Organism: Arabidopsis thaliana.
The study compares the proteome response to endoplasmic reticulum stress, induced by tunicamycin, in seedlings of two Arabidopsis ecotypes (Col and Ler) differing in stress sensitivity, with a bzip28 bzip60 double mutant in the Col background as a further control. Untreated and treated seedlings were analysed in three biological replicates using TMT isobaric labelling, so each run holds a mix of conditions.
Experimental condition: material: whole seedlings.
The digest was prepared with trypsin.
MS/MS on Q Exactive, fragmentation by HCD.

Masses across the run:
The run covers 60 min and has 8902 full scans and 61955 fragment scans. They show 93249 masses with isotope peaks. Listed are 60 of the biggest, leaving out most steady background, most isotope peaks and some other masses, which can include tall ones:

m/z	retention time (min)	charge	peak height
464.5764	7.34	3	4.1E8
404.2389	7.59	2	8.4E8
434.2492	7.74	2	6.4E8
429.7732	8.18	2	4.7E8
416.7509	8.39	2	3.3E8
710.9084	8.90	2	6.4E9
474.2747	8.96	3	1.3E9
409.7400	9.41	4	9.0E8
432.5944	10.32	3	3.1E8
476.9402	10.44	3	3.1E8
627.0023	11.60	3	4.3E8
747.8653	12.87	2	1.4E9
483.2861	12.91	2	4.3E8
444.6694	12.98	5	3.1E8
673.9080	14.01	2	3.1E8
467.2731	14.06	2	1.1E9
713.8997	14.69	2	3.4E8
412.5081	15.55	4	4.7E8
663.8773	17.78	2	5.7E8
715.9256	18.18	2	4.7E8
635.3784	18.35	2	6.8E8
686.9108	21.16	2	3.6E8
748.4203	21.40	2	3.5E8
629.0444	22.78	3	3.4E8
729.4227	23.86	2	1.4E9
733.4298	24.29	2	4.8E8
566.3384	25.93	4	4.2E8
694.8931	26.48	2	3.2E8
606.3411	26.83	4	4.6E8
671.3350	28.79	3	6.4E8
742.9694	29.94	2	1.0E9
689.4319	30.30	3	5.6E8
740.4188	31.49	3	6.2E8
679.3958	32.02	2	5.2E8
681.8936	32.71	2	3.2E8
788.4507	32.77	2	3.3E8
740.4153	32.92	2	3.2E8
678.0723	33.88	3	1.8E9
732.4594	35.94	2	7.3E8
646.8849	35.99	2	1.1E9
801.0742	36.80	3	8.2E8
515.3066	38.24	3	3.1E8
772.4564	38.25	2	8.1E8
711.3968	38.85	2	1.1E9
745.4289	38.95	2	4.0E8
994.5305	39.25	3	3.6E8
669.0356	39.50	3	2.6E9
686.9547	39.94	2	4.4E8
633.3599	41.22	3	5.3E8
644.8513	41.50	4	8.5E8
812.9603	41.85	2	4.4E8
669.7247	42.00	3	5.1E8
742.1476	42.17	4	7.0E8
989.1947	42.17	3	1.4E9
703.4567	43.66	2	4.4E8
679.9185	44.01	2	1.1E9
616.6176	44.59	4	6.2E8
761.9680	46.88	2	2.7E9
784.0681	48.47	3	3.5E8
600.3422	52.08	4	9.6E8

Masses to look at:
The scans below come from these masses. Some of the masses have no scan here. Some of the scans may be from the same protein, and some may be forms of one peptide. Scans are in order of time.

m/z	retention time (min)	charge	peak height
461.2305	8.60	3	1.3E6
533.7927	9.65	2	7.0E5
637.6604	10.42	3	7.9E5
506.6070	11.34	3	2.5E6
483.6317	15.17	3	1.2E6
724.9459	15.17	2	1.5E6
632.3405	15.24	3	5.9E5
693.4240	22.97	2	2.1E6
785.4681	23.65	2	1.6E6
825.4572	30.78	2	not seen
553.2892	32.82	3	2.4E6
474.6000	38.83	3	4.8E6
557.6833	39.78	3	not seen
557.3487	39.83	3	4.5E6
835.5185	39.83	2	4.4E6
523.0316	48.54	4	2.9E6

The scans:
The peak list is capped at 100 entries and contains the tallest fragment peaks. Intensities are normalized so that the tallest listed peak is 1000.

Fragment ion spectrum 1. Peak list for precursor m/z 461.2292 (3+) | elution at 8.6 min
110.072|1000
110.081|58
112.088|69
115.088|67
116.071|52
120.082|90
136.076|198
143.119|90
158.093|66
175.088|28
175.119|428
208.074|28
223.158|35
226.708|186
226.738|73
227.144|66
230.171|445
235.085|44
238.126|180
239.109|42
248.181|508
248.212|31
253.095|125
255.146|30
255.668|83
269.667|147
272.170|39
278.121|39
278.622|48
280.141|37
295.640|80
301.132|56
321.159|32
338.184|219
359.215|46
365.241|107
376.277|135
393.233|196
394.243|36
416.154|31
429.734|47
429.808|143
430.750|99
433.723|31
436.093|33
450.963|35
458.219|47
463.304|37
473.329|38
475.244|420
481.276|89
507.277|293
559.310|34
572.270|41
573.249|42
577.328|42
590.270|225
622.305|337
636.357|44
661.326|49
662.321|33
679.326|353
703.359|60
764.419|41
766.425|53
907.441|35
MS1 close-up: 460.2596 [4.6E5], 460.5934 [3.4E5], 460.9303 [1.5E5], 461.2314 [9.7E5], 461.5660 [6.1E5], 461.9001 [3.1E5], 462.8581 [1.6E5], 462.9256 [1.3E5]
Candidate peptides:
  [TMT6plex]-YNDGLDHYR: 0.90
Protein: ATP sulfurylase 2 (APS2, Q43870)
Fragment ions: 110.072 [imm. H]; 230.171 [whole tag]; 175.119 [y1]; 475.244 [y3]; 679.326 [b4]; 622.305 [b3]; 507.277 [b2]; 590.270 [y4]; 338.184 [y2]; 136.076 [imm. Y]; 393.233 [b1]; 238.126 [y3^2]; 253.095 [int DH]; 365.241 [a1]; 295.640 [y4^2]; 112.088 [imm. R-NH3]; 158.093 [y1-NH3]; 703.359 [y5]; 301.132 [int HY]; 661.326 [b4-H2O]; 458.219 [y3-NH3]; 573.249 [y4-NH3]; 394.243 [b1 13C]; 907.441 [b6]; 662.321 [b4-H2O 13C]; 321.159 [y2-NH3]; 416.154 [int DHY]

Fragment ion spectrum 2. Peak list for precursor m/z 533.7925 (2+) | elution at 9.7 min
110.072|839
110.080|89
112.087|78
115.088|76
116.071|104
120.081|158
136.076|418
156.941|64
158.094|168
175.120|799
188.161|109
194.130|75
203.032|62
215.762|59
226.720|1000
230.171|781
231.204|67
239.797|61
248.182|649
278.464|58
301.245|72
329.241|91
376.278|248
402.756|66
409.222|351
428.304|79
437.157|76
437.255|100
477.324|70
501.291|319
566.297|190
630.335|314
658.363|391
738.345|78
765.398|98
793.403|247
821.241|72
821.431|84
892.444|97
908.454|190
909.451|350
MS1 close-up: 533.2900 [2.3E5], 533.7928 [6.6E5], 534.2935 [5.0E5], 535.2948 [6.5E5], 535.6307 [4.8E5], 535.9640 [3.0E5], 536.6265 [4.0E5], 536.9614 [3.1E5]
Candidate peptides:
  [TMT6plex]-VGDEYVR: 0.90
Protein: hypothetical protein (At2g40230, A0A178VQ44)
Fragment ions: 175.120 [y1]; 230.171 [whole tag]; 136.076 [imm. Y]; 501.291 [b3]; 630.335 [b4]; 793.403 [b5]; 566.297 [y4]; 158.094 [y1-NH3]; 437.255 [y3]; 765.398 [a5]; 329.241 [b1]; 112.087 [imm. R-NH3]; 738.345 [y6]; 301.245 [a1]

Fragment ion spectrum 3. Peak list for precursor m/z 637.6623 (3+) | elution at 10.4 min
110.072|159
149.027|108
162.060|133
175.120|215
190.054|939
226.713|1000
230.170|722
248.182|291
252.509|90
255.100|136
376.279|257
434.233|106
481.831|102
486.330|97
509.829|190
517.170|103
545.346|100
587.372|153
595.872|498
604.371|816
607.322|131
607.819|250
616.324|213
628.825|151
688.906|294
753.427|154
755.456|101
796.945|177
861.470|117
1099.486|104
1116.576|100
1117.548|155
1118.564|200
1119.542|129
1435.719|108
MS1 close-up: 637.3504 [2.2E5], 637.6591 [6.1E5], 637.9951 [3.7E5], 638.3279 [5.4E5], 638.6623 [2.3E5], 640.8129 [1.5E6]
Candidate peptides:
  [Acetyl]-M[Oxidation]ESEGETAGK[TMT6plex]PMK[TMT6plex]: 0.99
Protein: Cellulose synthase A catalytic subunit 3 [UDP-forming] (CESA3, Q941L0)
Fragment ions: 190.054 [b1]; 604.371 [y3]; 230.170 [whole tag]; 595.872 [y7^2]; 688.906 [y9^2]; 376.279 [y1]; 616.324 [parent-CH4SO^3]; 509.829 [y5^2]; 796.945 [y11^2]; 753.427 [y10^2]; 587.372 [int TAGK[TMT6plex]]; 255.100 [b2-CH4SO]; 162.060 [a1]; 861.470 [y12^2]; 545.346 [y6^2]; 486.330 [int AGK[TMT6plex]]

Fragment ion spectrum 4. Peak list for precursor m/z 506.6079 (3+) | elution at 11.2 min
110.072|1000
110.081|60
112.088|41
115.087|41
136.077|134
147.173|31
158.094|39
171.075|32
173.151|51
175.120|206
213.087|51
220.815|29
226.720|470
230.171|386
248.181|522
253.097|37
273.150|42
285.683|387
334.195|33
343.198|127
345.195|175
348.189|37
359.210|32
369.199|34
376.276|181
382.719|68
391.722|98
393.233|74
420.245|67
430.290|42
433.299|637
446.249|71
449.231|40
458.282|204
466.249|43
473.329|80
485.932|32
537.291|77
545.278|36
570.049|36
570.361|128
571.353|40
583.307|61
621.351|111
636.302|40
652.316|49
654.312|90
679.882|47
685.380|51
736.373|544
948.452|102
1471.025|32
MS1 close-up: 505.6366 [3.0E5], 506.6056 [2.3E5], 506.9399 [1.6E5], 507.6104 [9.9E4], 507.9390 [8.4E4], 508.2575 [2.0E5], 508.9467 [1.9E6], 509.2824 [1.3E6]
Candidate peptides:
  [TMT6plex]-DLYDPDHGK[TMT6plex]: 0.99
Protein: ATP sulfurylase 2 (APS2, Q43870)
Fragment ions: 110.072 [imm. H]; 433.299 [y2]; 736.373 [b4]; 285.683 [y3^2]; 230.171 [whole tag]; 458.282 [b2]; 376.276 [y1]; 345.195 [b1]; 136.077 [imm. Y]; 570.361 [y3]; 343.198 [y4^2]; 621.351 [b3]; 948.452 [b6]; 391.722 [y5^2]; 382.719 [y5-H2O^2]; 213.087 [int DP]; 685.380 [y4]; 430.290 [a2]; 449.231 [y6^2]; 253.097 [int DH]; 334.195 [y4-H2O^2]

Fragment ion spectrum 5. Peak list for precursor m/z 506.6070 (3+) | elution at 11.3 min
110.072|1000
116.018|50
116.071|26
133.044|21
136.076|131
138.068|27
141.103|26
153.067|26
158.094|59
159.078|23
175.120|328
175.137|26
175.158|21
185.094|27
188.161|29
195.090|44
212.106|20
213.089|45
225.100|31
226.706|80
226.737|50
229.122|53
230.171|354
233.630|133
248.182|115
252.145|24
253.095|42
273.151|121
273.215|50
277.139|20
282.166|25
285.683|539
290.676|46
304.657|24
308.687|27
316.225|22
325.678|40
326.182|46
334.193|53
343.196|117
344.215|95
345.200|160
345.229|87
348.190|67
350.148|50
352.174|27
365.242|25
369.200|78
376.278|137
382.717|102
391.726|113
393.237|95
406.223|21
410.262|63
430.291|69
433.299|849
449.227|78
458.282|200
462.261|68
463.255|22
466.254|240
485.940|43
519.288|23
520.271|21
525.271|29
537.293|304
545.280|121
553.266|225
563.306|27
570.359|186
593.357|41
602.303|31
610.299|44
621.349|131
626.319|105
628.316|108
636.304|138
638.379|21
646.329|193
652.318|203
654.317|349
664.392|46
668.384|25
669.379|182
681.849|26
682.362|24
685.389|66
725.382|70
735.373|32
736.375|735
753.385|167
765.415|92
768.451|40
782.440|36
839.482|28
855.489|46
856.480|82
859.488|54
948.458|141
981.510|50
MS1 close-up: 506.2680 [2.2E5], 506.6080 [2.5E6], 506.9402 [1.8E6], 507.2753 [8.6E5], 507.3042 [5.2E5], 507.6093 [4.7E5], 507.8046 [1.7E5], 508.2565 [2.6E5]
Same precursor as scan 4 and at about the same time. The peaks in common include scan 4's b6, y1, y2, y3, y3^2, y4, y4^2 and y5^2.
Candidate peptides:
  [TMT6plex]-DLYDPDHGK[TMT6plex]: 0.90
Protein: ATP sulfurylase 2 (APS2, Q43870)
Fragment ions: 110.072 [imm. H]; 433.299 [y2]; 736.375 [b4]; 285.683 [y3^2]; 230.171 [whole tag]; 458.282 [b2]; 570.359 [y3]; 345.200 [b1]; 948.458 [b6]; 376.278 [y1]; 621.349 [b3]; 136.076 [imm. Y]; 343.196 [y4^2]; 391.726 [y5^2]; 382.717 [y5-H2O^2]; 765.415 [y5-NH3]; 430.291 [a2]; 685.389 [y4]; 334.193 [y4-H2O^2]; 350.148 [int PDH]; 213.089 [int DP]; 195.090 [int HG]; 253.095 [int DH]; 593.357 [a3]; 782.440 [y5]; 225.100 [int DH-CO]; 185.094 [int DP-CO]

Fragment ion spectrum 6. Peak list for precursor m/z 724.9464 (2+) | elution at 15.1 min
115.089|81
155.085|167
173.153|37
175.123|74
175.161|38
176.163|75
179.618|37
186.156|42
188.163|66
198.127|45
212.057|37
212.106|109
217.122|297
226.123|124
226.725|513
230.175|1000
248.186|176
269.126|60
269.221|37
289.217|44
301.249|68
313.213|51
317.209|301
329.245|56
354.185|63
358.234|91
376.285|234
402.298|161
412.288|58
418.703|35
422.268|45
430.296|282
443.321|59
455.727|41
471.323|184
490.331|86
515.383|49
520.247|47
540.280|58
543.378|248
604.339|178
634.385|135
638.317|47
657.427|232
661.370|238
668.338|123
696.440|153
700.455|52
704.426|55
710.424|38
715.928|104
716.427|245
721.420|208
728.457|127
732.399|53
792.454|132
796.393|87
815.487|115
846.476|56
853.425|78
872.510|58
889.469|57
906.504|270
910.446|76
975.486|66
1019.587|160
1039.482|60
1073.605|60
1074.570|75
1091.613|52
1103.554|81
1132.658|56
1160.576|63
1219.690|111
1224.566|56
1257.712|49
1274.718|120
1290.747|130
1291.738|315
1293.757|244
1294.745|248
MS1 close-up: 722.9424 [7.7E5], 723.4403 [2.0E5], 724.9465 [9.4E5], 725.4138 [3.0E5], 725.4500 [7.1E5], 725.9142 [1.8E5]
Candidate peptides:
  [TMT6plex]-SLLNASGSNK[TMT6plex]: 0.99
Protein: hypothetical protein (AT9943_LOCUS15162, A0A7G2EYL9)
Fragment ions: 230.175 [whole tag]; 317.209 [b1]; 430.296 [b2]; 906.504 [y7]; 543.378 [b3]; 716.427 [parent-NH3^2]; 376.285 [y1]; 657.427 [b4]; 721.420 [y5]; 402.298 [a2]; 1019.587 [y8]; 634.385 [y4]; 792.454 [y6]; 728.457 [b5]; 815.487 [b6]; 715.928 [parent-H2O^2]; 490.331 [y2]; 1073.605 [b9]; 872.510 [b7]; 412.288 [b2-H2O]; 889.469 [y7-NH3]; 1132.658 [y9]; 515.383 [a3]; 289.217 [a1]

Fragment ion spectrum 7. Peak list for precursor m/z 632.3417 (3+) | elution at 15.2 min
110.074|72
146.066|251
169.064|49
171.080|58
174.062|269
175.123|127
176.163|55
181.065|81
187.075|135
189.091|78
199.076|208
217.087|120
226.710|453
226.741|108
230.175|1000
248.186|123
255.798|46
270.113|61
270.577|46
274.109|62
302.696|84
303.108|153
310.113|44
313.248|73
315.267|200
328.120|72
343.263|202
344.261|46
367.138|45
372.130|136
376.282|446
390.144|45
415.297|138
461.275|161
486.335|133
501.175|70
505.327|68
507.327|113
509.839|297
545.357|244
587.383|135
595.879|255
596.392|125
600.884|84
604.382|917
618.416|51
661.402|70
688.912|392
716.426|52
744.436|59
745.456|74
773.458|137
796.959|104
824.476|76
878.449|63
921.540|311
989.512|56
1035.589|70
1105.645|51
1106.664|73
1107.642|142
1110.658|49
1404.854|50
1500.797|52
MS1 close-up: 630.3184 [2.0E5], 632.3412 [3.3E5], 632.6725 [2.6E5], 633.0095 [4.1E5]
Compared with scan 3, this peptide measures about 15.96 Da lighter. The peaks in common include scan 3's y1, y3, y5^2, y6^2, y7^2, y9^2 and y11^2.
Candidate peptides:
  [Acetyl]-MESEGETAGK[TMT6plex]PMK[TMT6plex]: 0.99
Protein: Cellulose synthase A catalytic subunit 3 [UDP-forming] (CESA3, Q941L0)
Fragment ions: 230.175 [whole tag]; 604.382 [y3]; 376.282 [y1]; 688.912 [y9^2]; 509.839 [y5^2]; 174.062 [b1]; 595.879 [y7^2]; 146.066 [a1]; 545.357 [y6^2]; 303.108 [b2]; 372.130 [b3-H2O]; 587.383 [int TAGK[TMT6plex]]; 486.335 [int AGK[TMT6plex]]; 507.327 [y2]; 796.959 [y11^2]; 302.696 [y3^2]; 501.175 [b4-H2O]; 274.109 [int SEG]; 744.436 [y10-H2O^2]; 390.144 [b3]

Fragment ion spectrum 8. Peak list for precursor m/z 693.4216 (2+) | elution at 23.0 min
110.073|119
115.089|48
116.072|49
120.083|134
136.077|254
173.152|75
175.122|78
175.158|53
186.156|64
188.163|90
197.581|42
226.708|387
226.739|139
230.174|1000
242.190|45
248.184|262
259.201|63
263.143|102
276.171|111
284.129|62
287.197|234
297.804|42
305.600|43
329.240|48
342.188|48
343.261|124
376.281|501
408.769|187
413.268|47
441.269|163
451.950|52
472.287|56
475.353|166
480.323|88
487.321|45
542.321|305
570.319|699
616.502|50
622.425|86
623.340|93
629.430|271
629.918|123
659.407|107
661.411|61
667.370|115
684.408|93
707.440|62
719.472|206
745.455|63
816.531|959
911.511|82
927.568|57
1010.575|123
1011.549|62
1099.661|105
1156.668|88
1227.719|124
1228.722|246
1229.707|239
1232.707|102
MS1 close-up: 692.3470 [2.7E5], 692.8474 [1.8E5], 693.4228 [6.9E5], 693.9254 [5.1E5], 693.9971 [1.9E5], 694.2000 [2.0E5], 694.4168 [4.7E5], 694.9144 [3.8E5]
Candidate peptides:
  [TMT6plex]-GPGEPPFVK[TMT6plex]: 0.99
Protein: Biotin carboxyl carrier protein of acetyl-CoA carboxylase 2, chloroplastic (BCCP2, Q9LLC1)
Fragment ions: 230.174 [whole tag]; 816.531 [y5]; 570.319 [b4]; 376.281 [y1]; 542.321 [a4]; 287.197 [b1]; 719.472 [y4]; 408.769 [y5^2]; 475.353 [y2]; 441.269 [b3]; 120.083 [imm. F]; 1010.575 [b8]; 667.370 [b5]; 1099.661 [y8]; 684.408 [parent-H2O^2]; 622.425 [y3]; 911.511 [b7]; 259.201 [a1]; 284.129 [int PGE]; 927.568 [y6-H2O]; 342.188 [int PPF]

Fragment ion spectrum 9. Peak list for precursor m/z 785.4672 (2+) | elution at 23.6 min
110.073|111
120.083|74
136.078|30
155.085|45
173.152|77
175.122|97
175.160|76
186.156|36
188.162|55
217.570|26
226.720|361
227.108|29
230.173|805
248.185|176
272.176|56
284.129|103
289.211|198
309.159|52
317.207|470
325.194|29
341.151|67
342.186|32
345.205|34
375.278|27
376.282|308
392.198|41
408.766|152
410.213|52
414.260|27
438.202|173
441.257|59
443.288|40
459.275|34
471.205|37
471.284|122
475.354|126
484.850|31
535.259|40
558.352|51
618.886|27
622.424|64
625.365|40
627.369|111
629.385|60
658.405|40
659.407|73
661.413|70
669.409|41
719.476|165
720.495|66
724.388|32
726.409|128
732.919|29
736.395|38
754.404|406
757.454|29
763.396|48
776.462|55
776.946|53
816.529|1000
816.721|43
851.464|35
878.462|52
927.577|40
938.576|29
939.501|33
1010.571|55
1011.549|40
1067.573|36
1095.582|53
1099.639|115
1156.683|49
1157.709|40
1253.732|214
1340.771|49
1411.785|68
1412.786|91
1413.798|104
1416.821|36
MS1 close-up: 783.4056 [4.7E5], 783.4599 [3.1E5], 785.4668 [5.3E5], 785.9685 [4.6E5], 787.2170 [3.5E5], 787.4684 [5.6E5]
Relative to scan 8, the neutral mass is about 184.09 Da heavier. Recurring here: that scan's y1, y2, y3, y4, y5, y5^2 and y8. Shifted by that mass: scan 8's b1 to 471.284 (b3 here), b3 to 625.365 (b5 here), b4 to 754.404 (b6 here), b5 to 851.464 (b7 here), b7 to 1095.582 (b9 here).
Candidate peptides:
  [TMT6plex]-SPGPGEPPFVK[TMT6plex]: 0.99
Protein: Biotin carboxyl carrier protein of acetyl-CoA carboxylase 2, chloroplastic (BCCP2, Q9LLC1)
Fragment ions: 816.529 [y5]; 230.173 [whole tag]; 317.207 [b1]; 754.404 [b6]; 376.282 [y1]; 1253.732 [y10]; 289.211 [a1]; 438.202 [int PGPGE]; 719.476 [y4]; 408.766 [y5^2]; 726.409 [a6]; 475.354 [y2]; 471.284 [b3]; 1099.639 [y8]; 627.369 [y10^2]; 284.129 [int PGE]; 120.083 [imm. F]; 341.151 [int GPGE]; 622.424 [y3]; 441.257 [int PPFV]; 776.462 [parent-H2O^2]; 776.946 [parent-NH3^2]; 1095.582 [b9]; 309.159 [int PGPG]; 1156.683 [y9]; 155.085 [int PG]; 927.577 [y6-H2O]; 443.288 [a3]; 625.365 [b5]; 535.259 [int PGPGEP]; 736.395 [b6-H2O]; 851.464 [b7]; 342.186 [int PPF]; 227.108 [int EP]; 414.260 [b2]

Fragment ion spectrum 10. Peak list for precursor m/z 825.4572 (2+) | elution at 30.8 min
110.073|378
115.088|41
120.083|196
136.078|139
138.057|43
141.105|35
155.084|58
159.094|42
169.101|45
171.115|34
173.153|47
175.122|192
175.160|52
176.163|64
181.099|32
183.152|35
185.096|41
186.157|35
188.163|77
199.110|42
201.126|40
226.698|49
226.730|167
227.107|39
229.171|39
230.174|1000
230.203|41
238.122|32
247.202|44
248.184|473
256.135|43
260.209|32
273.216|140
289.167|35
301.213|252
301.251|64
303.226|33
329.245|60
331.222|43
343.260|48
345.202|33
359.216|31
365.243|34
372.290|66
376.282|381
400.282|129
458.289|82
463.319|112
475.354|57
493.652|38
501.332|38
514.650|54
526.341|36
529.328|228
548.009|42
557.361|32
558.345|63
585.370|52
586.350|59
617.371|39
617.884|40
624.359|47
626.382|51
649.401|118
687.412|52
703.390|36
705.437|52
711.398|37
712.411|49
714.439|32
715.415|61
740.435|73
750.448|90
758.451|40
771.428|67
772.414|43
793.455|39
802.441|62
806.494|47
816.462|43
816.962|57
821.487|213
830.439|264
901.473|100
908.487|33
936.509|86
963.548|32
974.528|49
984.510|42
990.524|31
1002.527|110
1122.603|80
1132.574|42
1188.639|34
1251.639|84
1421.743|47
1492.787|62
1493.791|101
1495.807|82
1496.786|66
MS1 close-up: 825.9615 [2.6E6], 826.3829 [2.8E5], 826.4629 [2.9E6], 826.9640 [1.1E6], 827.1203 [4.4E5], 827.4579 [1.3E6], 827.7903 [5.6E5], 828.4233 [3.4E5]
Candidate peptides: no confident match

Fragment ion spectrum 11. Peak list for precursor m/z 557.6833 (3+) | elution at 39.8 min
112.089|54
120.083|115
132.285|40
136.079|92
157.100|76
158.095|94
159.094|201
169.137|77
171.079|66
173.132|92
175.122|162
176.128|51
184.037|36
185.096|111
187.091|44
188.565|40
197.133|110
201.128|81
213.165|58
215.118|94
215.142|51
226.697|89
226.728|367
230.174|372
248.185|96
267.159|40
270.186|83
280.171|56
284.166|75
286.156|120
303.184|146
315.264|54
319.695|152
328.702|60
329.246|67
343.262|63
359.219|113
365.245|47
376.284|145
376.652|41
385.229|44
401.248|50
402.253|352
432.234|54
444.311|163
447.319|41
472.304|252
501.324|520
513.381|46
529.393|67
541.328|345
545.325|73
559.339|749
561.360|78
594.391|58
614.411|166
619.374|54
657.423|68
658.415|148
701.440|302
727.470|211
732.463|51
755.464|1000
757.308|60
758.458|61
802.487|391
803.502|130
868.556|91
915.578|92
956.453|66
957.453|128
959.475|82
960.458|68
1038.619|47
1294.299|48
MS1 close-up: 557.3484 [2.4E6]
Candidate peptides:
  [TMT6plex]-ELSPVITSIVVAGR selected as M+1: 0.99
Protein: Protein TRIGALACTOSYLDIACYLGLYCEROL 1, chloroplastic (TGD1, Q8L4R0)
Fragment ions: 755.464 [b5]; 559.339 [b3]; 501.324 [y5]; 802.487 [y8]; 230.174 [whole tag]; 402.253 [y4]; 541.328 [b3-H2O]; 701.440 [y7]; 472.304 [b2]; 727.470 [a5]; 614.411 [y6]; 444.311 [a2]; 175.122 [y1]; 303.184 [y3]; 803.502 [y8 13C]; 286.156 [y3-NH3]; 359.219 [b1]; 185.096 [int SP]; 197.133 [int PV]; 158.095 [y1-NH3]; 215.118 [y2-NH3]; 915.578 [y9]; 173.132 [int LS-CO]; 868.556 [b6]; 270.186 [int VVA]; 201.128 [int LS]; 169.137 [int PV-CO]; 157.100 [int SP-CO]; 284.166 [int SPV]; 213.165 [int VI]; 112.089 [imm. R-NH3]; 176.128 [y1 13C]; 215.142 [int IT]; 401.248 [int VITS]; 1038.619 [b8-H2O]; 385.229 [y4-NH3]

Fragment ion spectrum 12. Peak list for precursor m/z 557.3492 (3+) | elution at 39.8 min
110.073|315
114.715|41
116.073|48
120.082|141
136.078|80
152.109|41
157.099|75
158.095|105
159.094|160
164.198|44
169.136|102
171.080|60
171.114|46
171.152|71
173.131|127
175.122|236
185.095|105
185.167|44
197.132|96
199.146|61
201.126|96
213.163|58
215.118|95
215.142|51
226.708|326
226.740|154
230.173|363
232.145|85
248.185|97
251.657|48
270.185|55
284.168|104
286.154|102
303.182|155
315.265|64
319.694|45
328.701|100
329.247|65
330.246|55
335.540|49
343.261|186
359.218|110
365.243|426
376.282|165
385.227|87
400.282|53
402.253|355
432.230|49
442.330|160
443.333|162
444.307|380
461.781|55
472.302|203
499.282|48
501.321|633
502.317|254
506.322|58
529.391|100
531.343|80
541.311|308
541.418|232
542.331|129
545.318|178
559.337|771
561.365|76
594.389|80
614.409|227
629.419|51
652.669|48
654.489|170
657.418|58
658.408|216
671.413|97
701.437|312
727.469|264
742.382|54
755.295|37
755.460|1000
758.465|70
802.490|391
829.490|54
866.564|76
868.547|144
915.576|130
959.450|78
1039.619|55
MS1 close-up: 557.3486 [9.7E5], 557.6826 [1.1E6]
Candidate peptides:
  [TMT6plex]-ELSPVITSIVVAGR: 0.99
Protein: Protein TRIGALACTOSYLDIACYLGLYCEROL 1, chloroplastic (TGD1, Q8L4R0)
Fragment ions: 755.460 [b5]; 559.337 [b3]; 501.321 [y5]; 802.490 [y8]; 444.307 [a2]; 230.173 [whole tag]; 402.253 [y4]; 701.437 [y7]; 727.469 [a5]; 502.317 [y5 13C]; 175.122 [y1]; 614.409 [y6]; 472.302 [b2]; 303.182 [y3]; 868.547 [b6]; 915.576 [y9]; 173.131 [int LS-CO]; 359.218 [b1]; 158.095 [y1-NH3]; 185.095 [int SP]; 284.168 [int SPV]; 169.136 [int PV-CO]; 286.154 [y3-NH3]; 197.132 [int PV]; 201.126 [int LS]; 215.118 [y2-NH3]; 385.227 [y4-NH3]; 232.145 [y2]; 531.343 [a3]; 157.099 [int SP-CO]; 171.152 [int VV-CO]; 199.146 [int VV]; 213.163 [int VI]; 270.185 [int VVA]; 215.142 [int IT]; 171.114 [int VA]; 185.167 [int VI-CO]

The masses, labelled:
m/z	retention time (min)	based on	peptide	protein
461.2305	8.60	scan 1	[TMT6plex]-YNDGLDHYR	APS2
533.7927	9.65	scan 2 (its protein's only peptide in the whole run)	[TMT6plex]-VGDEYVR	hypothetical protein (A0A178VQ44) (rests on one peptide)
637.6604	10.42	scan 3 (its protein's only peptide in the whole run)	[Acetyl]-M[Oxidation]ESEGETAGK[TMT6plex]PMK[TMT6plex]	CESA3 (rests on one peptide)
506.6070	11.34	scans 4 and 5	[TMT6plex]-DLYDPDHGK[TMT6plex]	APS2
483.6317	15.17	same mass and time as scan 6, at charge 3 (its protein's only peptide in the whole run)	[TMT6plex]-SLLNASGSNK[TMT6plex]	hypothetical protein (A0A7G2EYL9) (rests on one peptide)
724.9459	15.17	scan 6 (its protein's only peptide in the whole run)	[TMT6plex]-SLLNASGSNK[TMT6plex]	hypothetical protein (A0A7G2EYL9) (rests on one peptide)
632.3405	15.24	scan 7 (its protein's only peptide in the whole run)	[Acetyl]-MESEGETAGK[TMT6plex]PMK[TMT6plex]	CESA3 (rests on one peptide)
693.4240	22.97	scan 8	[TMT6plex]-GPGEPPFVK[TMT6plex]	BCCP2
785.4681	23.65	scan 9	[TMT6plex]-SPGPGEPPFVK[TMT6plex]	BCCP2
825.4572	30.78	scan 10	no label	-
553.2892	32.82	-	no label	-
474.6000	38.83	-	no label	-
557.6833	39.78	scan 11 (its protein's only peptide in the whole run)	[TMT6plex]-ELSPVITSIVVAGR selected as M+1	TGD1 (rests on one peptide)
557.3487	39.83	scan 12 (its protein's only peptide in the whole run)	[TMT6plex]-ELSPVITSIVVAGR	TGD1 (rests on one peptide)
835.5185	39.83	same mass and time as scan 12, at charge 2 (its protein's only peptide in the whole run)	[TMT6plex]-ELSPVITSIVVAGR	TGD1 (rests on one peptide)
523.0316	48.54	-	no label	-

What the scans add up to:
- Scans 1, 4 and 5: 2 peptides of ATP sulfurylase 2 (APS2, Q43870). These scans cover residues 231-239 and 377-385 of its 476 residues.
- Scans 8 and 9: 2 peptides of Biotin carboxyl carrier protein of acetyl-CoA carboxylase 2, chloroplastic (BCCP2, Q9LLC1). These scans cover residues 192-202 of its 255 residues.